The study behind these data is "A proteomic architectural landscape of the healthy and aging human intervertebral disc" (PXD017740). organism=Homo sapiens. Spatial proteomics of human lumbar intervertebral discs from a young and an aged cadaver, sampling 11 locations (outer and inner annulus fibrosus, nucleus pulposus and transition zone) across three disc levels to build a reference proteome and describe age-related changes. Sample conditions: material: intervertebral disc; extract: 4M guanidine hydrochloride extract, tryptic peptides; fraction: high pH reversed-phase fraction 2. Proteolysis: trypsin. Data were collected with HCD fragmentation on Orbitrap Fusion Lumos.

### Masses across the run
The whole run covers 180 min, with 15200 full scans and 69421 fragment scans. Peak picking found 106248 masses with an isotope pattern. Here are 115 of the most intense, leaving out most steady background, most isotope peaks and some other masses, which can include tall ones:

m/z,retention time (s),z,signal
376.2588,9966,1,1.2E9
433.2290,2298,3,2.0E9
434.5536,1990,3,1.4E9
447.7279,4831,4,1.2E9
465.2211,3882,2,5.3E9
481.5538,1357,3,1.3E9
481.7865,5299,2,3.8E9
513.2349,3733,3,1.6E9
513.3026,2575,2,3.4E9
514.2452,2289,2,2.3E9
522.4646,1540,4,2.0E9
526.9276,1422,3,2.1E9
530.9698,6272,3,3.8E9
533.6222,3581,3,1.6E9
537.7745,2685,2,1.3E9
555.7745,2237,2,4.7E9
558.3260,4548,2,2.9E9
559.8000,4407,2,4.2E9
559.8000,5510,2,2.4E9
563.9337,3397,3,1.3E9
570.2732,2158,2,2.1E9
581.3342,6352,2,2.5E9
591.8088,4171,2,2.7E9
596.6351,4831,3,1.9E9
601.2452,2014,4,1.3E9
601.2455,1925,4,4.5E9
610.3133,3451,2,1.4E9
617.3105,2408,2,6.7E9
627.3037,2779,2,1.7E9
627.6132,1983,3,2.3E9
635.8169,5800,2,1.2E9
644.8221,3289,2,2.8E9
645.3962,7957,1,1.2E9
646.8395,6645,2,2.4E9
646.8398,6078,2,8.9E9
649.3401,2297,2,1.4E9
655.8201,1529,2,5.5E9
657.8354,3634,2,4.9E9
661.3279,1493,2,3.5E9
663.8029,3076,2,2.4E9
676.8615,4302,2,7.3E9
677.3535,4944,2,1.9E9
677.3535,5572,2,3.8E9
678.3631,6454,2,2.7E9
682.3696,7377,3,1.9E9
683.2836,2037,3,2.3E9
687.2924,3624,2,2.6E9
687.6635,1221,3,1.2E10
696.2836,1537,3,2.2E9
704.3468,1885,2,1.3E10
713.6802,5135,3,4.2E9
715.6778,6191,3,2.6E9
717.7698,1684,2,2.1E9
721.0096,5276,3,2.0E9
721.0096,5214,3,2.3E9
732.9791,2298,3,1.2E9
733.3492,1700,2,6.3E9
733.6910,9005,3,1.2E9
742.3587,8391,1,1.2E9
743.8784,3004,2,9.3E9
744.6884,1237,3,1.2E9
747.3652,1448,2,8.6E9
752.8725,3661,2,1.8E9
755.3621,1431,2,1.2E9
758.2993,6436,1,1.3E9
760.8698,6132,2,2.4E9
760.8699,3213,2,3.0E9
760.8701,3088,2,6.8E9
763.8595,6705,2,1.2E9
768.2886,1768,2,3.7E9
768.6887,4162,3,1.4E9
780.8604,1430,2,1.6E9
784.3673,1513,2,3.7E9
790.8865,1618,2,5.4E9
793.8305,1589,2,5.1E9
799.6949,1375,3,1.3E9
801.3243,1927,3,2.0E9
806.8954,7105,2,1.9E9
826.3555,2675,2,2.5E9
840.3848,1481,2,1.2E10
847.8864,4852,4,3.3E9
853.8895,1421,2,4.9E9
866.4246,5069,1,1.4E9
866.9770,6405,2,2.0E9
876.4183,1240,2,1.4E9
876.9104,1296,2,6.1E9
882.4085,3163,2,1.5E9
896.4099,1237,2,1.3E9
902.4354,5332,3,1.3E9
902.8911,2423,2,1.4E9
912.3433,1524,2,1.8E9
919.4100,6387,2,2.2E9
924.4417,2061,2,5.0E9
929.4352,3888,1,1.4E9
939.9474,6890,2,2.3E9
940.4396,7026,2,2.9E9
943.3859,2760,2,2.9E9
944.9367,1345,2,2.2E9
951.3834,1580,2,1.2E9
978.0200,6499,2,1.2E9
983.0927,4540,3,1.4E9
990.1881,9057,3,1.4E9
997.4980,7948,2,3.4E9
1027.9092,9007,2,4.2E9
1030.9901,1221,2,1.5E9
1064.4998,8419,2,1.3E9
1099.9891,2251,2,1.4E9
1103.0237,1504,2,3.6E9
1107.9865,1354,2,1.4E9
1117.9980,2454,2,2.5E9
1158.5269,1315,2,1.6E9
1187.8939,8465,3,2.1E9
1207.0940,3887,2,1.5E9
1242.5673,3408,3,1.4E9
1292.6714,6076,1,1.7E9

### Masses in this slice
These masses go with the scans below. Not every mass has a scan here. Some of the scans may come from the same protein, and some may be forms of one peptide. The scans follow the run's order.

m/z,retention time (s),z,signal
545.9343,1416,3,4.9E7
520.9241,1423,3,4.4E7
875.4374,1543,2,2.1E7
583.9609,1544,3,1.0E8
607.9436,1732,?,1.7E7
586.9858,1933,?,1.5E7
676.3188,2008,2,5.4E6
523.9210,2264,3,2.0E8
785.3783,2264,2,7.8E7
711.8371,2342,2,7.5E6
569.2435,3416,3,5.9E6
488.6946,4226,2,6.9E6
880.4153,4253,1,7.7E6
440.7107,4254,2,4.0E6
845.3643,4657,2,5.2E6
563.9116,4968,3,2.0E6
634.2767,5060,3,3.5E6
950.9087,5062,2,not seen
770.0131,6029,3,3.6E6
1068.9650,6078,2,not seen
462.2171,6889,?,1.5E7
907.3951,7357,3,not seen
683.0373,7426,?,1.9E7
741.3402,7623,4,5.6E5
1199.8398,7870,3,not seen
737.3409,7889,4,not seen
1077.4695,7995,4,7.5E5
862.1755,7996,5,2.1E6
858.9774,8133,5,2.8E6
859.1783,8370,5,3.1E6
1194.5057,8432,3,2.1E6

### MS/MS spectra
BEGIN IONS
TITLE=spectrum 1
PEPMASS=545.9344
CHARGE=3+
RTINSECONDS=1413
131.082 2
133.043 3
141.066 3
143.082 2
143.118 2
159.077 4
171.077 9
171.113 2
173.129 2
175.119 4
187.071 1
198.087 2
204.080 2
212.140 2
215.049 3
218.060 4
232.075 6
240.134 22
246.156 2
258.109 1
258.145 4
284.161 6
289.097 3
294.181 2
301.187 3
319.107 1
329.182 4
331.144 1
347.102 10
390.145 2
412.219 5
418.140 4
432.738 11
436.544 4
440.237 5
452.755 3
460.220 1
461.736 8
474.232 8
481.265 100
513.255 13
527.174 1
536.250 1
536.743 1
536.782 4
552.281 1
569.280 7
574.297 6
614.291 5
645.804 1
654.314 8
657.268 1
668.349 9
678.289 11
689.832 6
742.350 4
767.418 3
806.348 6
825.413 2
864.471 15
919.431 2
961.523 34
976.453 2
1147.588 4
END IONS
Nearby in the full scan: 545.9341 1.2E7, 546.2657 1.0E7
Leading candidate: GTVAC[Carbamidomethyl]GEPPVVEH[Carbamidomethyl]AR
Estimated confidence: fairly high
Annotated peaks:
- y8 2+, 481.265
- y8, 961.523
- b3-H2O, 240.134
- y7, 864.471
- y7 2+, 432.738
- int C[Carbamidomethyl]GE, 347.102
- y5, 668.349
- y11 2+, 654.314
- y4, 569.280
- int AC[Carbamidomethyl], 232.075
- y12 2+, 689.832
- y10 2+, 574.297
- y3, 440.237
- y10, 1147.588
- int C[Carbamidomethyl]G, 218.060
- int AC[Carbamidomethyl]GE, 418.140
- b4, 329.182
- y9-H2O 2+, 536.782
- b3, 258.145
- b2, 159.077
- y1, 175.119
- y6, 767.418
- int AC[Carbamidomethyl]G, 289.097
- C(cam) immonium, 133.043
- a4, 301.187
- b2-H2O, 141.066
- int VA-CO, 143.118
- a2, 131.082
- int PPV, 294.181
- int VA, 171.113
- int AC[Carbamidomethyl]-CO, 204.080
- y2, 246.156
- y11-NH3 2+, 645.804
- int GE, 187.071
- y12 3+, 460.220
- b7-H2O, 657.268
- int VAC[Carbamidomethyl], 331.144

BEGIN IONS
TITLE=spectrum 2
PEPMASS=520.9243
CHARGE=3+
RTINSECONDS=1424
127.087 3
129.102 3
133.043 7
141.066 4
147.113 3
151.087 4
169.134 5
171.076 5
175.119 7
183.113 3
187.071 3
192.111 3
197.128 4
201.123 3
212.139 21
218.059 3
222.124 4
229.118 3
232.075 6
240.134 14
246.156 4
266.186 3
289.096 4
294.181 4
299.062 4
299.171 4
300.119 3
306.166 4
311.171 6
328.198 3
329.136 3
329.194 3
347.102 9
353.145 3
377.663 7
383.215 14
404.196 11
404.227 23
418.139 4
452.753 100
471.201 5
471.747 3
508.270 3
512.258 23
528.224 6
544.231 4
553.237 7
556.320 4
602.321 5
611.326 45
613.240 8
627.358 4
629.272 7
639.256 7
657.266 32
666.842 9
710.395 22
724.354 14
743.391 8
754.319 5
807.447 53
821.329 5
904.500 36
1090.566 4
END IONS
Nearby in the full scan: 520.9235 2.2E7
Leading candidate: GT[Dehydrated]VAC[Carbamidomethyl]GEPPVVEHAR
Estimated confidence: fairly high
Annotated peaks:
- y8 2+, 452.753
- y7, 807.447
- y5, 611.326
- y8, 904.500
- b7, 657.266
- y4, 512.258
- y7 2+, 404.227
- y6, 710.395
- a3, 212.139
- b3, 240.134
- y3, 383.215
- int C[Carbamidomethyl]GE, 347.102
- a7, 629.272
- y1, 175.119
- C(cam) immonium, 133.043
- b7-H2O, 639.256
- b4, 311.171
- b6, 528.224
- int AC[Carbamidomethyl], 232.075
- b8, 754.319
- b5, 471.201
- int PV-CO, 169.134
- int AC[Carbamidomethyl]G, 289.096
- y10, 1090.566
- b3-H2O, 222.124
- y2, 246.156
- int PPV, 294.181
- y5 2+, 306.166
- int AC[Carbamidomethyl]GE, 418.139
- int PV, 197.128
- b2, 141.066
- int C[Carbamidomethyl]G, 218.059
- int GE, 187.071
- y9-H2O 2+, 508.270
- int VE-CO, 201.123
- int T[Dehydrated]V, 183.113
- y3 2+, 192.111
- int VE, 229.118

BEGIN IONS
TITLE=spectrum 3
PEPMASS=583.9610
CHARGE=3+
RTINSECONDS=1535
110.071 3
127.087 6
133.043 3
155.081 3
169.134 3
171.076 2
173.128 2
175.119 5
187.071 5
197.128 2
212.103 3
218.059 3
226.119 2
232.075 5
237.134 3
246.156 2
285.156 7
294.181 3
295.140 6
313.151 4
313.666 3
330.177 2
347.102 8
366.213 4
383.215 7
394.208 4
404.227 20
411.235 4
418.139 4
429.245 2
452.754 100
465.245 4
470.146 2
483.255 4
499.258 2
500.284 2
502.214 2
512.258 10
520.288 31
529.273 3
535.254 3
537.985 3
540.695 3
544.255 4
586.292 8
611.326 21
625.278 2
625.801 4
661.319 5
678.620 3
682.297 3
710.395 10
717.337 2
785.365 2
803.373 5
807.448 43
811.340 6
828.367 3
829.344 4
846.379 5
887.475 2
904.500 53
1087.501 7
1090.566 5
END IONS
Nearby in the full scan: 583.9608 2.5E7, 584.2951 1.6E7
Against scan 2, the neutral mass is about 189.11 Da heavier. Recurring here: that scan's y4, y5, y6, y7, y7 2+, y8, y8 2+ and y10. Shifted by that mass: that scan's b2 to 330.177 (b3 here), b3 to 429.245 (b4 here), b4 to 500.284 (b5 here), b6 to 717.337 (b7 here), b7 to 846.379 (b8 here).
Leading candidate: [Carbamyl]-KGTVAC[Carbamidomethyl]GEPPVVEHAR
Estimated confidence: fairly high
Annotated peaks:
- y8 2+, 452.754
- y8, 904.500
- y7, 807.448
- y5, 611.326
- y7 2+, 404.227
- y6, 710.395
- y4, 512.258
- int C[Carbamidomethyl]GE, 347.102
- y3, 383.215
- b8, 846.379
- int AC[Carbamidomethyl], 232.075
- y1, 175.119
- int GE, 187.071
- y10, 1090.566
- y12 2+, 661.319
- b4-H2O, 411.235
- b8-NH3, 829.344
- int AC[Carbamidomethyl]GE, 418.139
- int VVEH, 465.245
- b3-NH3, 313.151
- y11 2+, 625.801
- b5-NH3, 483.255
- int PPV, 294.181
- H immonium, 110.071
- C(cam) immonium, 133.043
- b2-NH3, 212.103
- b8-H2O, 828.367
- int PV-CO, 169.134
- int C[Carbamidomethyl]G, 218.059
- b4, 429.245
- b5, 500.284
- b3, 330.177
- int PV, 197.128
- b7, 717.337
- y2, 246.156
- y8-NH3, 887.475

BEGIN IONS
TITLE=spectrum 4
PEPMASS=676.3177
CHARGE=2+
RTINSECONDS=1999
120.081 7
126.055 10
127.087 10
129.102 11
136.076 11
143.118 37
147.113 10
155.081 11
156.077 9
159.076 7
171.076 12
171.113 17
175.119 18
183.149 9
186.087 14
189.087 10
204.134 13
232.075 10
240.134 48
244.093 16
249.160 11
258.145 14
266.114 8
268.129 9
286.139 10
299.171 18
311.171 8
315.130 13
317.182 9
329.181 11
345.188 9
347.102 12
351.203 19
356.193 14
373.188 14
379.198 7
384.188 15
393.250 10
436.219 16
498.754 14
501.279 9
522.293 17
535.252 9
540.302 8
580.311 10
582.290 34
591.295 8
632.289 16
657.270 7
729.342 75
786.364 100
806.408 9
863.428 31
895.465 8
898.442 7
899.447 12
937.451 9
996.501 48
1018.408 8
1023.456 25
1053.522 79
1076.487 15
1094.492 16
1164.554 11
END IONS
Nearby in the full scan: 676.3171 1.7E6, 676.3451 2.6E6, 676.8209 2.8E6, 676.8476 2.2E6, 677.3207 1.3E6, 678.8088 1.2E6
Relative to scan 1, the neutral mass is about 284.16 Da lighter. Recurring here: scan 1's b2, b3 and b4. Moved by the same mass: scan 1's y3 to 156.077 (y1 here), y5 to 384.188 (y3 here), y7 to 580.311 (y5 here), y10 to 863.428 (y8 here).
Leading candidate: GTVAC[Carbamidomethyl]GEPPVVEH
Estimated confidence: high
Annotated peaks:
- b3-H2O, 240.134
- y8, 863.428
- y9, 1023.456
- int PPVVE, 522.293
- y10, 1094.492
- y10-H2O, 1076.487
- y3, 384.188
- b3, 258.145
- int C[Carbamidomethyl]GE, 347.102
- b4, 329.181
- int PPVV, 393.250
- y5, 580.311
- y7, 806.408
- y1, 156.077
- b4-H2O, 311.171
- b7-H2O, 657.270
- b2, 159.076

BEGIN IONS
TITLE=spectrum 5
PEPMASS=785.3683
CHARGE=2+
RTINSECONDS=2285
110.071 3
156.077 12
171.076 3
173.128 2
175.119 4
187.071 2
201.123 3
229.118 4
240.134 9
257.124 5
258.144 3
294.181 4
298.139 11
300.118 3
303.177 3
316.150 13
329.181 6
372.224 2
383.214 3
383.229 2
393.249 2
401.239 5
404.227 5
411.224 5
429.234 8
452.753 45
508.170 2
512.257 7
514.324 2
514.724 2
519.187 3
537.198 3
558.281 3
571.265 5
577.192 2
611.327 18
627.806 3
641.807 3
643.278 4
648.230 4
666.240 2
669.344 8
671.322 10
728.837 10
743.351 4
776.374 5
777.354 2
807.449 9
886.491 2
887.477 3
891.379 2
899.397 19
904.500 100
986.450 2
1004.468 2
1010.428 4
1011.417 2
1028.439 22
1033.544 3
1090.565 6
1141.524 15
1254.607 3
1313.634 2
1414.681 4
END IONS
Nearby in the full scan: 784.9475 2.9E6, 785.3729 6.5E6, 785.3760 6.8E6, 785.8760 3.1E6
Against scan 1, the neutral mass is about 66.06 Da lighter. Recurring here: scan 1's b3, b4 and y1.
Leading candidate: GTVAC[Trioxidation]GEPPVVEHAR
Estimated confidence: fairly high
Annotated peaks:
- y8, 904.500
- y8 2+, 452.753
- y5, 611.327
- y7, 807.449
- b3-H2O, 240.134
- y4, 512.257
- b4, 329.181
- y10, 1090.565
- y7 2+, 404.227
- int PPV, 294.181
- int VE, 229.118
- y1, 175.119
- b7-H2O, 648.230
- H immonium, 110.071
- y8-NH3, 887.477
- int TV, 201.123
- b3, 258.144
- b6-H2O, 519.187
- y9, 1033.544
- y3, 383.214
- b6, 537.198
- b7, 666.240
- int PPVV, 393.249
- int GE, 187.071
- int TV-CO, 173.128
- y8-H2O, 886.491

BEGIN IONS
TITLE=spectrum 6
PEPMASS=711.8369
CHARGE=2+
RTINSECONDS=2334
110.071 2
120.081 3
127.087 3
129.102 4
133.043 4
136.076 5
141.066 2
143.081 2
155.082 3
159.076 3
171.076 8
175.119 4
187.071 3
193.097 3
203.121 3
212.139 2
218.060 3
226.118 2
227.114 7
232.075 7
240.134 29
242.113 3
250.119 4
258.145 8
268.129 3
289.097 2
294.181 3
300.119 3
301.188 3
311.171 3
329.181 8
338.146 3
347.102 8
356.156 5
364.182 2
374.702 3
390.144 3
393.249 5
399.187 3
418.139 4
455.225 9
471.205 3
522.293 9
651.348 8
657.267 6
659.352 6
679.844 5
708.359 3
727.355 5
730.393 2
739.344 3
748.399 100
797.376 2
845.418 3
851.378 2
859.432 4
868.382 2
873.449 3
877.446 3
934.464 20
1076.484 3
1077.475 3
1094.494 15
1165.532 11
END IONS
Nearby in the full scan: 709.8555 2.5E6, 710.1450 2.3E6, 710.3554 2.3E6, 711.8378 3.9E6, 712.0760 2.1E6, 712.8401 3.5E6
Relative to scan 4, the neutral mass is about 71.04 Da heavier. The peaks in common include scan 4's b2, b3 and b4. Shifted by that mass: that scan's y1 to 227.114 (y2 here), y3 to 455.225 (y4 here), y5 to 651.348 (y6 here), y7 to 877.446 (y8 here), y8 to 934.464 (y9 here).
Leading candidate: GTVAC[Carbamidomethyl]GEPPVVEHA
Estimated confidence: high
Annotated peaks:
- y7, 748.399
- b3-H2O, 240.134
- y9, 934.464
- y10, 1094.494
- y11, 1165.532
- y4, 455.225
- int PPVVE, 522.293
- int C[Carbamidomethyl]GE, 347.102
- y6, 651.348
- b3, 258.145
- b4, 329.181
- y2, 227.114
- int AC[Carbamidomethyl], 232.075
- int PPVVEH, 659.352
- b7-H2O, 657.267
- y3, 356.156
- int PPVV, 393.249
- int AC[Carbamidomethyl]GE, 418.139
- y8-H2O, 859.432
- C(cam) immonium, 133.043
- b2, 159.076
- b5-H2O, 471.205
- int PPV, 294.181
- a4, 301.188
- b4-H2O, 311.171
- y10-H2O, 1076.484
- y7 2+, 374.702
- y8, 877.446
- y3-H2O, 338.146
- int C[Carbamidomethyl]G, 218.060
- int GE, 187.071
- int AC[Carbamidomethyl]G, 289.097
- y7-H2O, 730.393
- b2-H2O, 141.066
- b9-H2O, 851.378
- H immonium, 110.071

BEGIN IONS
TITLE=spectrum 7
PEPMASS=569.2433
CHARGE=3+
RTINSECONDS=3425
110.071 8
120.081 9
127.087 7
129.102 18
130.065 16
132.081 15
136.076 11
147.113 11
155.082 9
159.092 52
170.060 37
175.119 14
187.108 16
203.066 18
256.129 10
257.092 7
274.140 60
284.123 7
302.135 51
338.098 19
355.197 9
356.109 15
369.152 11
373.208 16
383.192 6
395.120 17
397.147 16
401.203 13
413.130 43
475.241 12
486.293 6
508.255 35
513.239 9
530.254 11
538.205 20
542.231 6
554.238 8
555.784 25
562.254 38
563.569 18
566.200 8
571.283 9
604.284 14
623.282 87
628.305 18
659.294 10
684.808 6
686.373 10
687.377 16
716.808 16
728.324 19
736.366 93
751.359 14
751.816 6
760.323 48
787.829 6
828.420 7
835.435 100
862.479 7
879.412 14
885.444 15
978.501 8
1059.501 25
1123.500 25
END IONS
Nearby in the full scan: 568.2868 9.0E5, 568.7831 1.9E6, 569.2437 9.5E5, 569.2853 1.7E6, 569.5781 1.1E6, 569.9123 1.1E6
Leading candidate: WSDGHPM[Oxidation]QFENWR
Estimated confidence: fairly high
Runners-up: WSDGHP[Oxidation]MQFENWR - very low
The site of the modification is ambiguous.
Annotated peaks, taking the likeliest candidate:
- W immonium, 159.092
- y12 2+, 760.323
- y8 2+, 562.254
- y8-CH4SO, 1059.501
- y8, 1123.500
- y12-CH4SO 2+, 728.324
- parent-NH3 3+, 563.569
- int SDGH, 397.147
- y11 2+, 716.808
- y4, 604.284
- y1, 175.119
- y5, 751.359
- y6, 879.412
- y3, 475.241
- y8-CH4SO 2+, 530.254
- y10 2+, 659.294
- F immonium, 120.081
- H immonium, 110.071
- y12-NH3 2+, 751.816
- y11-CH4SO 2+, 684.808

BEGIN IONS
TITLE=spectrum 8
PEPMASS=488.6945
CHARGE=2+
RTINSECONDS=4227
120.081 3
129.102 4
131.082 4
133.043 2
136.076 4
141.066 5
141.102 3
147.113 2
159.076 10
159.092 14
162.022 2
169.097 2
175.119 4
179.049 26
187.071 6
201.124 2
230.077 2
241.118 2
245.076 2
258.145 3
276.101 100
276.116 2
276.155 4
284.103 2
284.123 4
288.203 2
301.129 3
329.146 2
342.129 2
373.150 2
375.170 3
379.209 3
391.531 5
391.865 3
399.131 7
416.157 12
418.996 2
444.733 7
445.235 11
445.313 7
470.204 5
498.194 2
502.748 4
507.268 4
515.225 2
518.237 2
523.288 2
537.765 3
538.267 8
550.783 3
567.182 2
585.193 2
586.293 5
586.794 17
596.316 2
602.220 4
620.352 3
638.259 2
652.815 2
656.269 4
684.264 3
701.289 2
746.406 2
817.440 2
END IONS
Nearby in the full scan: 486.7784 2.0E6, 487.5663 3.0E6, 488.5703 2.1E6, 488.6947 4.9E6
Leading candidate: GEWNDVPC[Carbamidomethyl]
Estimated confidence: fairly high
Annotated peaks:
- y2, 276.101
- y1, 179.049
- W immonium, 159.092
- int WND, 416.157
- a2, 159.076
- b2, 187.071
- b5, 602.220
- b6-NH3, 684.264
- int WN, 301.129
- y3, 375.170
- int WNDV, 515.225
- int NDV, 329.146
- C(cam) immonium, 133.043
- int ND, 230.077
- b5-NH3, 585.193
- b6, 701.289
- b3, 373.150

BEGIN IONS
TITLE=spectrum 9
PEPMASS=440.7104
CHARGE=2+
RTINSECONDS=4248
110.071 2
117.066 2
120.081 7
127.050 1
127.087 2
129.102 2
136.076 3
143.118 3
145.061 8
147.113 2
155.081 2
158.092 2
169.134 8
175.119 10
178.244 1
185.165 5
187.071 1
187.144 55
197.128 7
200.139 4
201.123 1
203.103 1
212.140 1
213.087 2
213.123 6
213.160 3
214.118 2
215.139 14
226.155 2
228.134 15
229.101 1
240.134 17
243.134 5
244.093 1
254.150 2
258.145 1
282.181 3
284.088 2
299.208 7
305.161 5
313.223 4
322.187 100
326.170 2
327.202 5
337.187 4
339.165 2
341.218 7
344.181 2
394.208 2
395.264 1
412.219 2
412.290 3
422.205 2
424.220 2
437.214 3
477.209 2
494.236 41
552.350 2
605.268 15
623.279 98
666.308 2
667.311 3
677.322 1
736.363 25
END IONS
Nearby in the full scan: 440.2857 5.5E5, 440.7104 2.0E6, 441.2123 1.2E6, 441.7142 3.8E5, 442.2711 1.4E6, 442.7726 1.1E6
Leading candidate: [Carbamyl]-TIEGDFR
Estimated confidence: fairly high
Annotated peaks:
- y2, 322.187
- y5, 623.279
- y4, 494.236
- y6, 736.363
- b2-H2O, 240.134
- y5-H2O, 605.268
- int IE-CO, 215.139
- y1, 175.119
- b1, 145.061
- F immonium, 120.081
- int IE, 243.134
- y2-NH3, 305.161
- y3, 437.214
- y1-NH3, 158.092
- y4-NH3, 477.209
- a1, 117.066
- b2, 258.145
- int EG, 187.071

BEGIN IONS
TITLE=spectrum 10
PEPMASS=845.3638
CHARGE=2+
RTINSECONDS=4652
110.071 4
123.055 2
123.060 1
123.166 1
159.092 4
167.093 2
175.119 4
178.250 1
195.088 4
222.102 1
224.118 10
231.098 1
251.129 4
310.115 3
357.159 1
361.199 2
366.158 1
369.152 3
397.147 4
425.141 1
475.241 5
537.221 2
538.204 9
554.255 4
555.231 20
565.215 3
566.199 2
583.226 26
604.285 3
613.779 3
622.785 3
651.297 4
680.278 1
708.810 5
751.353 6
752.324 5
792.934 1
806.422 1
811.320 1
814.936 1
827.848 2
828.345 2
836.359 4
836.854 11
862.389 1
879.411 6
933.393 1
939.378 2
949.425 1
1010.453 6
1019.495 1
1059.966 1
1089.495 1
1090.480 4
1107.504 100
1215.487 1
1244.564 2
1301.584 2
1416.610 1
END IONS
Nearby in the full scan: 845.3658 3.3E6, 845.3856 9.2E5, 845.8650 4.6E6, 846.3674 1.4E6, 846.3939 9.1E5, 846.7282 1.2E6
Against scan 7, the neutral mass is about 16.00 Da lighter. Shared peaks include that scan's y1, y3, y4, y5 and y6. Shifted by that mass, divided by the ion's charge: scan 7's y8 to 1107.504, y8 2+ to 554.255, y10 2+ to 651.297, y11 2+ to 708.810, y12 2+ to 752.324.
Leading candidate: WSDGHPMQFENWR
Estimated confidence: high
Annotated peaks:
- y8, 1107.504
- b5, 583.226
- a5, 555.231
- parent-NH3 2+, 836.854
- y6, 879.411
- y5, 751.353
- y7, 1010.453
- y12 2+, 752.324
- y3, 475.241
- y11 2+, 708.810
- H immonium, 110.071
- y1, 175.119
- int SDGH, 397.147
- parent-H2O 2+, 836.359
- W immonium, 159.092
- y10 2+, 651.297
- int GH, 195.088
- y8-NH3, 1090.480
- y8 2+, 554.255
- b5-H2O, 565.215
- y9-H2O 2+, 613.779
- y9 2+, 622.785
- y4, 604.285
- int DGH, 310.115
- y10, 1301.584
- int GH-CO, 167.093
- y9, 1244.564
- y2, 361.199
- b8, 939.378
- b7, 811.320
- y11, 1416.610
- y6-NH3, 862.389
- int HPM, 366.158
- b10, 1215.487
- y8-H2O, 1089.495
- int PMQ, 357.159
- b6, 680.278

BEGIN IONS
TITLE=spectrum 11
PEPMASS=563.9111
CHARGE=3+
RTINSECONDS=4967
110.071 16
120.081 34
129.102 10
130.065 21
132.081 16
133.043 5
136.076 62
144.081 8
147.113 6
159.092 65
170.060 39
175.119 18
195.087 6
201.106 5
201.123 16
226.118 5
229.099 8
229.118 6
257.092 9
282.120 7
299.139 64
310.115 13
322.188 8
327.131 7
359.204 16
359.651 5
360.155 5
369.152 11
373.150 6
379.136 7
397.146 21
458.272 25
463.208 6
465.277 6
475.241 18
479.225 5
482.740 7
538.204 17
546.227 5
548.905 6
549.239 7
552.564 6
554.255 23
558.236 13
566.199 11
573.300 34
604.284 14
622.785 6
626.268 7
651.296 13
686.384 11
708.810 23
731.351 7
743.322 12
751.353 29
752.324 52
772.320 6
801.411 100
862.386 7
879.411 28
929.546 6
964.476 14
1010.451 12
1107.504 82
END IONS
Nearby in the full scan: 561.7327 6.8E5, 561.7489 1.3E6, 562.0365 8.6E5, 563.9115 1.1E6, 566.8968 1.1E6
Same neutral mass as scan 10, in a different charge state, but 5 min later. Recurring here: that scan's y6, y7, y8, y8 2+, y9 2+, y10 2+, y11 2+ and y12 2+.
Leading candidate: WSDGHPMQFENWR
Estimated confidence: high
Annotated peaks:
- y8, 1107.504
- W immonium, 159.092
- y12 2+, 752.324
- F immonium, 120.081
- y5, 751.353
- y6, 879.411
- y8 2+, 554.255
- y11 2+, 708.810
- int SDGH, 397.146
- y1, 175.119
- y3, 475.241
- H immonium, 110.071
- y4, 604.284
- y10 2+, 651.296
- parent-NH3 3+, 558.236
- int DGH, 310.115
- y7, 1010.451
- y12-H2O 2+, 743.322
- int PM, 229.099
- y6-NH3, 862.386
- int GH, 195.087
- y9 2+, 622.785
- int PM-CO, 201.106

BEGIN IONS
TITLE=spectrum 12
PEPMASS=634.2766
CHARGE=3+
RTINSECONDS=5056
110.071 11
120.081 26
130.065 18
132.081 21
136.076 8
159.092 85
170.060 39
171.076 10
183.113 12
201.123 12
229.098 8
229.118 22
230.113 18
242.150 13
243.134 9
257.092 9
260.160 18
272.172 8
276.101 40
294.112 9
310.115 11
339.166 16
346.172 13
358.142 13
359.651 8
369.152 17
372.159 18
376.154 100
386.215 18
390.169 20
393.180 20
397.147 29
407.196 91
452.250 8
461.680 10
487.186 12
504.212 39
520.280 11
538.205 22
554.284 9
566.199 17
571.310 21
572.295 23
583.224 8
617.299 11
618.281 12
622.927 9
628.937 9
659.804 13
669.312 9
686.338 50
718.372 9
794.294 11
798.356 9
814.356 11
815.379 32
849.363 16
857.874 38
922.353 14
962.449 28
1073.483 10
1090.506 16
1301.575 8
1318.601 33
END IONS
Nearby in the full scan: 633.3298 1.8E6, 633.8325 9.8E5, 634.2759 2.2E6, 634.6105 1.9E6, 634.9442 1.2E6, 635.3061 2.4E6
Against scan 10, the neutral mass is about 211.09 Da heavier. Shared peaks include that scan's b5. Moved by the same mass: scan 10's y1 to 386.215 (y3 here), y2 to 572.295 (y4 here), y3 to 686.338 (y5 here), y4 to 815.379 (y6 here), y5 to 962.449 (y7 here).
Leading candidate: WSDGHPMQFENWRPN
Estimated confidence: high
Annotated peaks:
- W immonium, 159.092
- y5, 686.338
- y14 2+, 857.874
- y10, 1318.601
- y6, 815.379
- int SDGH, 397.147
- y7, 962.449
- F immonium, 120.081
- y4, 572.295
- y2, 230.113
- y3, 386.215
- y14-NH3 2+, 849.363
- y8, 1090.506
- b8-NH3, 922.353
- y10 2+, 659.804
- int DGH, 310.115
- y13 2+, 814.356
- H immonium, 110.071
- y8-NH3, 1073.483
- b8-NH3 2+, 461.680
- y5-NH3, 669.312
- y4-H2O, 554.284
- y6-NH3, 798.356
- y10-NH3, 1301.575
- b5, 583.224

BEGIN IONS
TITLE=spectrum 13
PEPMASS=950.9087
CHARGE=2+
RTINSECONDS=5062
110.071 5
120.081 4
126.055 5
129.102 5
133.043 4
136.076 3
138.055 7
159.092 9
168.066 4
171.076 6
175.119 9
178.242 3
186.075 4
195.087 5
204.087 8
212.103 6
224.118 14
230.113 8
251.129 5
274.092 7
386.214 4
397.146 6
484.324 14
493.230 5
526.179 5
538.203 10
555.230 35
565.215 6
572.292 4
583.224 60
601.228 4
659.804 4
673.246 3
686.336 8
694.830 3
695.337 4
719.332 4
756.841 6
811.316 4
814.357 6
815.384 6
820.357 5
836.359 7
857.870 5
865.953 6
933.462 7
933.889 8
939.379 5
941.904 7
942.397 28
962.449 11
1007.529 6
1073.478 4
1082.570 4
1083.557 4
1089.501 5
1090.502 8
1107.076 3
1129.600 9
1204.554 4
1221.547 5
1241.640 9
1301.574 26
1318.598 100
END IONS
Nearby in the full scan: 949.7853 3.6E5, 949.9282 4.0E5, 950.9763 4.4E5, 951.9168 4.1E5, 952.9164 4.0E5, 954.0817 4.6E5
The same neutral mass as scan 12, in a different charge state and at about the same time. Recurring here: scan 12's y5, y6, y7, y8, y10, y10 2+, y13 2+ and y14 2+.
Leading candidate: WSDGHPMQFENWRPN
Estimated confidence: high
Annotated peaks:
- y10, 1318.598
- b5, 583.224
- a5, 555.230
- parent-NH3 2+, 942.397
- y10-NH3, 1301.574
- y7, 962.449
- W immonium, 159.092
- y8, 1090.502
- y2, 230.113
- y5, 686.336
- parent-H2O 2+, 941.904
- b13 2+, 836.359
- int SDGH, 397.146
- y13 2+, 814.357
- y12 2+, 756.841
- b5-H2O, 565.215
- y2-H2O, 212.103
- y6, 815.384
- H immonium, 110.071
- y9, 1221.547
- b8, 939.379
- int GH, 195.087
- y14 2+, 857.870
- y8-NH3, 1073.478
- y11-H2O 2+, 719.332
- y10 2+, 659.804
- b7, 811.316
- y4, 572.292
- y3, 386.214
- F immonium, 120.081

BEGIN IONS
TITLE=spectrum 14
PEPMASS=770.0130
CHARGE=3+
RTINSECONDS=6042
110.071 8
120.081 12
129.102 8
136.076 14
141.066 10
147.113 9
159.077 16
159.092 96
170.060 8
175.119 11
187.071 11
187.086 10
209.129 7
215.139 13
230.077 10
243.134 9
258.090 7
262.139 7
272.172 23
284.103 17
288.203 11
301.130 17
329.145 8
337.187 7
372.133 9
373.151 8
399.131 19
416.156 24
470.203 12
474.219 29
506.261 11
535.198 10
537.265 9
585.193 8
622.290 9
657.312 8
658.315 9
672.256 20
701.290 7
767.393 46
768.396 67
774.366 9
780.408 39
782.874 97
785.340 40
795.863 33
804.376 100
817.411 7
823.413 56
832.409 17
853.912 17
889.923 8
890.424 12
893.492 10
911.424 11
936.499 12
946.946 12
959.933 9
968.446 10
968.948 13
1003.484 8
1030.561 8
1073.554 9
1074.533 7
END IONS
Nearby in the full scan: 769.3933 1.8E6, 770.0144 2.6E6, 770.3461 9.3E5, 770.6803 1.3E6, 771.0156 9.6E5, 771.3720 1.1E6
Against scan 8, this peptide measures about 1331.64 Da heavier. The peaks in common include scan 8's b2, b3 and b6.
Leading candidate: GEWNDVPC[Carbamidomethyl]NYHLPFTC[Carbamidomethyl]K[Carbamyl]K
Estimated confidence: medium
Annotated peaks:
- y12 2+, 804.376
- W immonium, 159.092
- y6, 823.413
- int PC[Carbamidomethyl]NYHL, 785.340
- y12-NH3 2+, 795.863
- int WND, 416.156
- int PC[Carbamidomethyl]NYH, 672.256
- y13 2+, 853.912
- a2, 159.077
- Y immonium, 136.076
- y15 2+ M+1, 968.948
- F immonium, 120.081
- y7, 936.499
- y14 2+, 911.424
- b2, 187.071
- y15 2+, 968.446
- int PC[Carbamidomethyl]NY, 535.198
- y8, 1073.554
- int PC[Carbamidomethyl]N, 372.133
- y15-NH3 2+, 959.933
- y1, 147.113
- int NDV, 329.145
- y1-H2O, 129.102
- b3, 373.151
- b5-NH3, 585.193
- H immonium, 110.071
- b6, 701.290

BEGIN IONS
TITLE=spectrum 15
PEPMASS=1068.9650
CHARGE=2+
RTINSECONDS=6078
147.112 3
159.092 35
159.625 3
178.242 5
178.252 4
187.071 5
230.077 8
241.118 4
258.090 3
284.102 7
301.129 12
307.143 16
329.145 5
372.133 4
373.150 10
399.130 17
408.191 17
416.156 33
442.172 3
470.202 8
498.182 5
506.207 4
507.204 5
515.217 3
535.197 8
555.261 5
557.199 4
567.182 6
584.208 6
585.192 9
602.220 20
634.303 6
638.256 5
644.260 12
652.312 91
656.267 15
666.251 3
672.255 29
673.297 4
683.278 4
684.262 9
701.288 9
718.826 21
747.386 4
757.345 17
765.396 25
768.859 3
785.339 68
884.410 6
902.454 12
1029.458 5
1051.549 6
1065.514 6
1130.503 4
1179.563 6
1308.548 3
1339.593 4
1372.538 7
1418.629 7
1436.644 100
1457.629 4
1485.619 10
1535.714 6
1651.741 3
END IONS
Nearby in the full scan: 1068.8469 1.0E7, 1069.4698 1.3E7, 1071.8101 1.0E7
Compared with scan 8, this peptide measures about 1160.54 Da heavier. Shared peaks include that scan's b2, b3, b5 and b6. Moved by the same mass: that scan's y1 to 1339.593 (y10 here), y2 to 1436.644 (y11 here), y3 to 1535.714 (y12 here).
Leading candidate: GEWNDVPC[Carbamidomethyl]NYHLPFTC[Carbamidomethyl]K
Estimated confidence: high
Annotated peaks:
- y11, 1436.644
- y5, 652.312
- int PC[Carbamidomethyl]NYHL, 785.339
- W immonium, 159.092
- int WND, 416.156
- int PC[Carbamidomethyl]NYH, 672.255
- y6, 765.396
- y11 2+, 718.826
- b5, 602.220
- y3, 408.191
- y2, 307.143
- y7, 902.454
- int WN, 301.129
- b3, 373.150
- b12, 1485.619
- b6-NH3, 684.262
- b5-NH3, 585.192
- b6, 701.288
- int PC[Carbamidomethyl]NY, 535.197
- int ND, 230.077
- y11-H2O, 1418.629
- b11, 1372.538
- y12, 1535.714
- b5-H2O, 584.208
- y9, 1179.563
- y8, 1065.514
- y5-H2O, 634.303
- y4, 555.261
- int NDV, 329.145
- b2, 187.071
- int PC[Carbamidomethyl]N, 372.133
- y10, 1339.593
- a12, 1457.629
- b6-H2O, 683.278
- y6-H2O, 747.386
- a6, 673.297
- int PFTC[Carbamidomethyl], 506.207
- y1, 147.112
- int PC[Carbamidomethyl], 258.090

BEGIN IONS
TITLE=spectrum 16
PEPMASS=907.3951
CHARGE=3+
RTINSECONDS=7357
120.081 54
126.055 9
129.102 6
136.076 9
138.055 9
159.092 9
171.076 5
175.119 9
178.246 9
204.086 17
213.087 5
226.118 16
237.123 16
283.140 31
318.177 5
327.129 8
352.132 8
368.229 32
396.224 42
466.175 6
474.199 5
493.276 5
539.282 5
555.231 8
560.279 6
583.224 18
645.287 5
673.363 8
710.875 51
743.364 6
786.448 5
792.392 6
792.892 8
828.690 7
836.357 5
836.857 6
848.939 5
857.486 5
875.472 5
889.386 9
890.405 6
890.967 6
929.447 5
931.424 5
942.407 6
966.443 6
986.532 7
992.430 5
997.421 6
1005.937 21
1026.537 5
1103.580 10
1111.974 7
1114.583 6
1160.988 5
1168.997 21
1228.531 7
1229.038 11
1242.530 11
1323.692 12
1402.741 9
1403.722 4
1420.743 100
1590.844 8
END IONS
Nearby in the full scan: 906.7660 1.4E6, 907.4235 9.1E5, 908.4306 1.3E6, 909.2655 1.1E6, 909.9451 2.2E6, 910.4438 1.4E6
Leading candidate: WSDGHPMQFENWRPNQPDNFFA
Estimated confidence: fairly high
Annotated peaks:
- F immonium, 120.081
- b19 2+, 1168.997
- b16 2+, 1005.937
- b5, 583.224
- y2, 237.123
- b20 2+, 1242.530
- W immonium, 159.092
- a5, 555.231
- int PDN, 327.129
- b18 2+, 1111.974
- b13 2+ M+1, 836.857
- b16-NH3 2+, 997.421
- b13 2+, 836.357
- int PDNF, 474.199

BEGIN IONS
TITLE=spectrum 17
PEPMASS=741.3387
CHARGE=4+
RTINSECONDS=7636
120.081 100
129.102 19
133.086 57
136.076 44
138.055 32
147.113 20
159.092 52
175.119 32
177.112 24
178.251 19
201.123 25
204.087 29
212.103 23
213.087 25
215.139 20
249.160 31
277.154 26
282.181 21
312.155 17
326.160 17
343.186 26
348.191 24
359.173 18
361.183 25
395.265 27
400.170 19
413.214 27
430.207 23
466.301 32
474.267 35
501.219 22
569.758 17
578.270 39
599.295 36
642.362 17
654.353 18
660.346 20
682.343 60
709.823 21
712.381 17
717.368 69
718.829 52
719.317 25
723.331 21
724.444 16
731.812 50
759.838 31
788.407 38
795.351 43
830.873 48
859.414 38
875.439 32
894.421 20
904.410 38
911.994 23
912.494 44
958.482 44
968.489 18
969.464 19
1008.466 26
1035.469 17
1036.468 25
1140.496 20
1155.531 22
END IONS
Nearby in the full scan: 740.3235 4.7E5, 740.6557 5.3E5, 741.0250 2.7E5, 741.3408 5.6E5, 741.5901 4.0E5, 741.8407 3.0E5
Leading candidate: WRPNQPDNFFAAGEDC[Carbamidomethyl]VVM[Oxidation]IWHEK
Estimated confidence: high
Annotated peaks:
- F immonium, 120.081
- b5, 682.343
- W immonium, 159.092
- y14 2+, 830.873
- y7, 958.482
- y13 2+, 795.351
- b9 2+, 578.270
- y15 2+, 904.410
- y6, 859.414
- y4, 599.295
- y12 2+, 759.838
- y3, 413.214
- b2, 343.186
- b8, 1008.466
- y6 2+, 430.207
- b9, 1155.531
- y1, 147.113
- b7, 894.421
- y1-H2O, 129.102
- int C[Carbamidomethyl]VV, 359.173
- b2-NH3, 326.160
- y5, 712.381
- b9-NH3 2+, 569.758

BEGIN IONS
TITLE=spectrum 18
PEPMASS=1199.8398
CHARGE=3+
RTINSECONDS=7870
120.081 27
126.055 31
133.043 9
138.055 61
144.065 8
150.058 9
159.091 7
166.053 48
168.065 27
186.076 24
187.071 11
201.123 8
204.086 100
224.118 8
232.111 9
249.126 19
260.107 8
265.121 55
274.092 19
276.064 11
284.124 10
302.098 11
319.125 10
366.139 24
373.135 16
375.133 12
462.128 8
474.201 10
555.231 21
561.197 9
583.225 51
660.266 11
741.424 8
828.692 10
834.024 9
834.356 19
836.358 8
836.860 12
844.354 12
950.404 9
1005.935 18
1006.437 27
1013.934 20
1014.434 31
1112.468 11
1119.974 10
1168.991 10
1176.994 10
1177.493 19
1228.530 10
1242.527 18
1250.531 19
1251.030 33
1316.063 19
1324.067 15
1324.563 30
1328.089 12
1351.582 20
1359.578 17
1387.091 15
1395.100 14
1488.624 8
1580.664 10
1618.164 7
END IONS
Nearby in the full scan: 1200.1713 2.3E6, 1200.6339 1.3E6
Relative to scan 16, the neutral mass is about 877.33 Da heavier. The peaks in common include that scan's b5, b13 2+, b16 2+, b19 2+ and b20 2+.
Leading candidate: WSDGHPMQFENWRPNQPDNFFAAGEDC[Carbamidomethyl]VVM[Oxidation]
Estimated confidence: medium
Annotated peaks:
- y2, 265.121
- b5, 583.225
- y1, 166.053
- F immonium, 120.081
- b16 2+ M+1, 1006.437
- a5, 555.231
- b22 2+, 1351.582
- b21 2+, 1316.063
- b20 2+, 1242.527
- b16 2+, 1005.935
- int AGED, 373.135
- b23 2+, 1387.091
- int DC[Carbamidomethyl]V, 375.133
- b13 2+ M+1, 836.860
- int GED, 302.098
- b19 2+, 1168.991
- int PDNF, 474.201
- C(cam) immonium, 133.043
- b13 2+, 836.358
- int GEDC[Carbamidomethyl], 462.128
- y2-CH4SO, 201.123
- W immonium, 159.091

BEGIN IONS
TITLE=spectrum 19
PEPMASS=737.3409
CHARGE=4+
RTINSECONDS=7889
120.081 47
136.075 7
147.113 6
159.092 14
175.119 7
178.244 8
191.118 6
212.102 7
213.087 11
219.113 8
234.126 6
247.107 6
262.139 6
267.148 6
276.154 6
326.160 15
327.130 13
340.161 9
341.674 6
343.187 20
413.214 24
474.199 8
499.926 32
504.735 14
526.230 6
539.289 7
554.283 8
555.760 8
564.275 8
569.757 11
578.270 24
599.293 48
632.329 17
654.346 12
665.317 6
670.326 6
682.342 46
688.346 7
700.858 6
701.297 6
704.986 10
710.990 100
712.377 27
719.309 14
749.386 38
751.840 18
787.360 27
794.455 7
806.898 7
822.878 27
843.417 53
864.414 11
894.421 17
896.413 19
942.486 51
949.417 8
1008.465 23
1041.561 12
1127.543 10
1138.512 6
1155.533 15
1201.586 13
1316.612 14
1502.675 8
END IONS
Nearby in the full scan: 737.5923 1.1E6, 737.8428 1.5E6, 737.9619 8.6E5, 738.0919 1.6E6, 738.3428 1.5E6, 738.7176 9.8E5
Against scan 17, the neutral mass is about 15.99 Da lighter. Shared peaks include that scan's b7, b8, b9, b9 2+, y1, y3, y4 and y5. Moved by the same mass, divided by the ion's charge: scan 17's y6 to 843.417, y7 to 942.486, y12 2+ to 751.840, y13 2+ to 787.360, y14 2+ to 822.878.
Leading candidate: WRPNQPDNFFAAGEDC[Carbamidomethyl]VVMIWHEK
Estimated confidence: high
Annotated peaks:
- y6, 843.417
- y7, 942.486
- y4, 599.293
- F immonium, 120.081
- b5, 682.342
- y5, 712.377
- y13 2+, 787.360
- y14 2+, 822.878
- b9 2+, 578.270
- y3, 413.214
- b8, 1008.465
- b2, 343.187
- y15 2+, 896.413
- y12 2+, 751.840
- b7, 894.421
- b9, 1155.533
- b2-NH3, 326.160
- y10, 1316.612
- W immonium, 159.092
- b8 2+, 504.735
- int PDN, 327.130
- y9, 1201.586
- a5, 654.346
- y8, 1041.561
- int PD, 213.087
- b9-NH3 2+, 569.757
- a9, 1127.543
- int PNQ, 340.161
- int FA, 219.113
- int PDNF, 474.199
- y12, 1502.675
- b4, 554.283
- int PN, 212.102
- y1, 147.113
- y2, 276.154
- b5 2+, 341.674
- b9-NH3, 1138.512
- int FA-CO, 191.118
- b5-NH3, 665.317

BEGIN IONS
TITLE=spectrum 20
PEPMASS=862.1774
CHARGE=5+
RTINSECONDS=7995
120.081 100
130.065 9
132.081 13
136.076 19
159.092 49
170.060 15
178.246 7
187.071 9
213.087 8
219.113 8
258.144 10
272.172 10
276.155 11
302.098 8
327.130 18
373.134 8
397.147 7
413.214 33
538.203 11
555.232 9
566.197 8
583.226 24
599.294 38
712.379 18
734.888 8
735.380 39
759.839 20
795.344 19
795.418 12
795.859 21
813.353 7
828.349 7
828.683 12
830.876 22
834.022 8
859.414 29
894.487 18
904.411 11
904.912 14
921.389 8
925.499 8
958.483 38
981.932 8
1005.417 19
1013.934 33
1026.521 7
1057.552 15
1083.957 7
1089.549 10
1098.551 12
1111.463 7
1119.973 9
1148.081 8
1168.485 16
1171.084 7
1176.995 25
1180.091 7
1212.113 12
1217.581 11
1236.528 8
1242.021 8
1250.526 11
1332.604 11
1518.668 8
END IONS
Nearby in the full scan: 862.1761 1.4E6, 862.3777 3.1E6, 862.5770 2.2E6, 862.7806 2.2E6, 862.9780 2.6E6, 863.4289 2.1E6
Relative to scan 17, this peptide measures about 1344.52 Da heavier. The peaks in common include that scan's y3, y4, y5, y6, y7, y12 2+, y14 2+ and y15 2+. Moved by the same mass, divided by the ion's charge: scan 17's b9 2+ to 1250.526 (b20 2+ here).
Leading candidate: WSDGHPM[Oxidation]QFENWRPNQPDNFFAAGEDC[Carbamidomethyl]VVM[Oxidation]IWHEK
Estimated confidence: high
Annotated peaks:
- F immonium, 120.081
- W immonium, 159.092
- y7, 958.483
- y4, 599.294
- y3, 413.214
- b16 2+, 1013.934
- y6, 859.414
- b19 2+, 1176.995
- b5, 583.226
- y14 2+, 830.876
- y12 2+, 759.839
- b16-NH3 2+, 1005.417
- y5, 712.379
- y7-CH4SO, 894.487
- int PDN, 327.130
- b19-NH3 2+, 1168.485
- y8, 1057.552
- y15 2+ M+1, 904.912
- y6-CH4SO, 795.418
- y10, 1332.604
- y2, 276.155
- b20 2+, 1250.526
- y15 2+, 904.411
- y9, 1217.581
- y2-H2O, 258.144
- b18 2+, 1119.973
- a5, 555.232
- int GE, 187.071
- b20-NH3 2+, 1242.021
- y12, 1518.668
- int PD, 213.087
- int FA, 219.113
- b20 3+, 834.022
- int GED, 302.098
- int AGED, 373.134
- b18-NH3 2+, 1111.463
- int SDGH, 397.147
- y18-NH3 2+, 1083.957

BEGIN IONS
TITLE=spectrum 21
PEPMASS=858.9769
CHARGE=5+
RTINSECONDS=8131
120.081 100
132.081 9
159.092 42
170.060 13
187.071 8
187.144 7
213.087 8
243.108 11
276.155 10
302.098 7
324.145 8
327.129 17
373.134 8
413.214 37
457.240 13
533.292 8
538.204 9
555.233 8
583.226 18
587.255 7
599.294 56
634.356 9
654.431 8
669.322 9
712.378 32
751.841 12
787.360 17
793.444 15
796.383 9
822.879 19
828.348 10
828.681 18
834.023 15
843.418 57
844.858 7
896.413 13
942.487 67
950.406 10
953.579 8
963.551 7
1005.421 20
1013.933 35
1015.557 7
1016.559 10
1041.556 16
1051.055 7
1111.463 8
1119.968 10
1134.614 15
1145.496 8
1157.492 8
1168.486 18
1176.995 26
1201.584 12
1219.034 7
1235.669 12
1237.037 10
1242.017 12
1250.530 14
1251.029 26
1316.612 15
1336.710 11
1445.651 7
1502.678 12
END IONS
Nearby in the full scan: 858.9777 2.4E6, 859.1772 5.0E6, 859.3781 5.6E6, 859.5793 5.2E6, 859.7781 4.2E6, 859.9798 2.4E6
Relative to scan 20, the neutral mass is about 16.00 Da lighter. The peaks in common include that scan's b18 2+, b19 2+, b20 2+, b20 3+, y2, y3, y4 and y5. Moved by the same mass: scan 20's y6 to 843.418, y7 to 942.487, y8 to 1041.556, y9 to 1201.584, y10 to 1316.612.
Leading candidate: WSDGHPM[Oxidation]QFENWRPNQPDNFFAAGEDC[Carbamidomethyl]VVMIWHEK
Estimated confidence: high
Annotated peaks:
- F immonium, 120.081
- y7, 942.487
- y6, 843.418
- y4, 599.294
- W immonium, 159.092
- y3, 413.214
- b16 2+, 1013.933
- y5, 712.378
- b19 2+, 1176.995
- b20 2+ M+1, 1251.029
- b16-NH3 2+, 1005.421
- y14 2+, 822.879
- b19-NH3 2+, 1168.486
- b5, 583.226
- y13 2+, 787.360
- int PDN, 327.129
- y8, 1041.556
- y10, 1316.612
- b20 3+, 834.023
- b20 2+, 1250.530
- y15 2+, 896.413
- y9, 1201.584
- b20-NH3 2+, 1242.017
- y12 2+, 751.841
- y12, 1502.678
- int NQ, 243.108
- b18 2+, 1119.968
- y2, 276.155
- a5, 555.233
- int PD, 213.087
- int AGED, 373.134
- int WH, 324.145
- int GE, 187.071
- b18-NH3 2+, 1111.463
- int GED, 302.098
- y11, 1445.651

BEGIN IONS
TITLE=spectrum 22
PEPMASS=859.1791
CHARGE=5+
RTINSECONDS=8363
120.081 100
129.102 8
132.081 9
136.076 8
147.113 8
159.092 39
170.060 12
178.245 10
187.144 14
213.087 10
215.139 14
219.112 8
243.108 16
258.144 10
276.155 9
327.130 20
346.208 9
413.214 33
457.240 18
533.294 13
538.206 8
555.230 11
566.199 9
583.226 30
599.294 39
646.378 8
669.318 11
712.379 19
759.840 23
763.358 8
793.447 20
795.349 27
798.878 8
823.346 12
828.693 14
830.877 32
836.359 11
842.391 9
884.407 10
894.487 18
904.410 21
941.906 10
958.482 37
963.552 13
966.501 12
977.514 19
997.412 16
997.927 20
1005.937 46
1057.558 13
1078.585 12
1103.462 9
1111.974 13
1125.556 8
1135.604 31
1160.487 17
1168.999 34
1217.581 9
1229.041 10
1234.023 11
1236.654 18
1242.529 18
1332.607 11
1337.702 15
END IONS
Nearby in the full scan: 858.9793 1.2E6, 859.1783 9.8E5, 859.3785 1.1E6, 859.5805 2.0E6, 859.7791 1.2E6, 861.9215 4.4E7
Leading candidate: WSDGHPMQFENWRPNQPDNFFAAGEDC[Carbamidomethyl]VVM[Oxidation]IWHEK picked at isotope +1
Estimated confidence: high
Annotated peaks:
- F immonium, 120.081
- b16 2+, 1005.937
- W immonium, 159.092
- y4, 599.294
- y7, 958.482
- b19 2+, 1168.999
- y3, 413.214
- y14 2+, 830.877
- b5, 583.226
- y12 2+, 759.840
- y15 2+, 904.410
- int PDN, 327.130
- y5, 712.379
- b20 2+, 1242.529
- y7-CH4SO, 894.487
- b19-NH3 2+, 1160.487
- int NQ, 243.108
- b20 3+, 828.693
- b18 2+, 1111.974
- y8, 1057.558
- b20-NH3 2+, 1234.023
- y10, 1332.607
- b13 2+, 836.359
- a5, 555.230
- b15 2+, 941.906
- y2-H2O, 258.144
- int PD, 213.087
- y2, 276.155
- y6-NH3, 842.391
- y9, 1217.581
- b18-NH3 2+, 1103.462
- y1-H2O, 129.102
- y14-CH4SO 2+, 798.878
- int FA, 219.112
- y1, 147.113

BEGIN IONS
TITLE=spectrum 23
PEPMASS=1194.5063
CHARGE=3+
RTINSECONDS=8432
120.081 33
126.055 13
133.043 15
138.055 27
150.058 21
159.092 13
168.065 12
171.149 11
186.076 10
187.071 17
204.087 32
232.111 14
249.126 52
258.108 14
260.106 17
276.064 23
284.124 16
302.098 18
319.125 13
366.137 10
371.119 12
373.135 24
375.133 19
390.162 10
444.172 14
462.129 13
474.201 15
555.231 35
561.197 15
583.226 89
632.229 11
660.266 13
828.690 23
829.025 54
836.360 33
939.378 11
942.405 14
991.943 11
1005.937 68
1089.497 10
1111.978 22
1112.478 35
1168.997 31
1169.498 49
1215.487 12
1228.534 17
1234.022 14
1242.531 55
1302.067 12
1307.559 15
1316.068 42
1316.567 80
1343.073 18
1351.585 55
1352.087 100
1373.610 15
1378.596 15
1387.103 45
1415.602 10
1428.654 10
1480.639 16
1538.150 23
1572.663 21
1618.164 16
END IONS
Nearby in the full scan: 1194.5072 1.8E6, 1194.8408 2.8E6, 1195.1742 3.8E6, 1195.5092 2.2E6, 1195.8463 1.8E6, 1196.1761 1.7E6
Relative to scan 16, the neutral mass is about 861.33 Da heavier. The peaks in common include that scan's b5, b13 2+, b16 2+, b18 2+, b19 2+ and b20 2+.
Leading candidate: WSDGHPMQFENWRPNQPDNFFAAGEDC[Carbamidomethyl]VVM
Estimated confidence: fairly high
Annotated peaks:
- b22 2+ M+1, 1352.087
- b5, 583.226
- b21 2+ M+1, 1316.567
- b16 2+, 1005.937
- b20 2+, 1242.531
- b22 2+, 1351.585
- y2, 249.126
- b19 2+ M+1, 1169.498
- b23 2+, 1387.103
- b21 2+, 1316.068
- b18 2+ M+1, 1112.478
- a5, 555.231
- b13 2+, 836.360
- F immonium, 120.081
- b19 2+, 1168.997
- int AGED, 373.135
- int DC[Carbamidomethyl], 276.064
- b18 2+, 1111.978
- y1, 150.058
- int DC[Carbamidomethyl]V, 375.133
- int GED, 302.098
- b22-NH3 2+, 1343.073
- int GE, 187.071
- int MQ, 260.106
- b23-NH3 2+, 1378.596
- b21-NH3 2+, 1307.559
- int PDNF, 474.201
- C(cam) immonium, 133.043
- b20-NH3 2+, 1234.022
- int MQ-CO, 232.111
- int AGE, 258.108
- W immonium, 159.092
- int GEDC[Carbamidomethyl], 462.129
- b10, 1215.487
- b8, 939.378
- b24 2+, 1415.602

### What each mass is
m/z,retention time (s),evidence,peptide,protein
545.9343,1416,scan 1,GTVAC[Carbamidomethyl]GEPPVVEH[Carbamidomethyl]AR,ACAN
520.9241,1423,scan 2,GT[Dehydrated]VAC[Carbamidomethyl]GEPPVVEHAR,ACAN
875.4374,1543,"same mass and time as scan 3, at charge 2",[Carbamyl]-KGTVAC[Carbamidomethyl]GEPPVVEHAR,ACAN
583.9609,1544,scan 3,[Carbamyl]-KGTVAC[Carbamidomethyl]GEPPVVEHAR,ACAN
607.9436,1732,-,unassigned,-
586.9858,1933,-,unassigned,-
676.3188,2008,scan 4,GTVAC[Carbamidomethyl]GEPPVVEH,ACAN
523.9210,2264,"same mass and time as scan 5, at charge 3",GTVAC[Trioxidation]GEPPVVEHAR,ACAN
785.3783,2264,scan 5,GTVAC[Trioxidation]GEPPVVEHAR,ACAN
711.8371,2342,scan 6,GTVAC[Carbamidomethyl]GEPPVVEHA,ACAN
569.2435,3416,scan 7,WSDGHPM[Oxidation]QFENWR (site uncertain),ACAN
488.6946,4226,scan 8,GEWNDVPC[Carbamidomethyl],ACAN
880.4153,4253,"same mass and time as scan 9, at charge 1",[Carbamyl]-TIEGDFR,ACAN
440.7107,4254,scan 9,[Carbamyl]-TIEGDFR,ACAN
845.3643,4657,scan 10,WSDGHPMQFENWR,ACAN
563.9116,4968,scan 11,WSDGHPMQFENWR,ACAN
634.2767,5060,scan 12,WSDGHPMQFENWRPN,ACAN
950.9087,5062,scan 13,WSDGHPMQFENWRPN,ACAN
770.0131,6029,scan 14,GEWNDVPC[Carbamidomethyl]NYHLPFTC[Carbamidomethyl]K[Carbamyl]K (uncertain),"ACAN, if the peptide is right"
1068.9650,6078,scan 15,GEWNDVPC[Carbamidomethyl]NYHLPFTC[Carbamidomethyl]K,ACAN
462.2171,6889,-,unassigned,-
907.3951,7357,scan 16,WSDGHPMQFENWRPNQPDNFFA,ACAN
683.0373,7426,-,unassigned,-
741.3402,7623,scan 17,WRPNQPDNFFAAGEDC[Carbamidomethyl]VVM[Oxidation]IWHEK,ACAN
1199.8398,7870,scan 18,WSDGHPMQFENWRPNQPDNFFAAGEDC[Carbamidomethyl]VVM[Oxidation] (uncertain),"ACAN, if the peptide is right"
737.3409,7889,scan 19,WRPNQPDNFFAAGEDC[Carbamidomethyl]VVMIWHEK,ACAN
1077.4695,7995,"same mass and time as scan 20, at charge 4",WSDGHPM[Oxidation]QFENWRPNQPDNFFAAGEDC[Carbamidomethyl]VVM[Oxidation]IWHEK,ACAN
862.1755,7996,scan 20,WSDGHPM[Oxidation]QFENWRPNQPDNFFAAGEDC[Carbamidomethyl]VVM[Oxidation]IWHEK,ACAN
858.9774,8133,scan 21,WSDGHPM[Oxidation]QFENWRPNQPDNFFAAGEDC[Carbamidomethyl]VVMIWHEK,ACAN
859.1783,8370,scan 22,WSDGHPMQFENWRPNQPDNFFAAGEDC[Carbamidomethyl]VVM[Oxidation]IWHEK picked at isotope +1,ACAN
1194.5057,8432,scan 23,WSDGHPMQFENWRPNQPDNFFAAGEDC[Carbamidomethyl]VVM,ACAN

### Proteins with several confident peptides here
- Scans 1, 2, 3, 4, 5, 6, 7, 8, 9, 10, 11, 12, 13, 15, 16, 17, 19, 20, 21, 22 and 23: 13 peptides of Aggrecan core protein (ACAN, P16112). These scans cover residues 2383-2457 of its 2530 residues. Scans 14 and 18 may belong here too.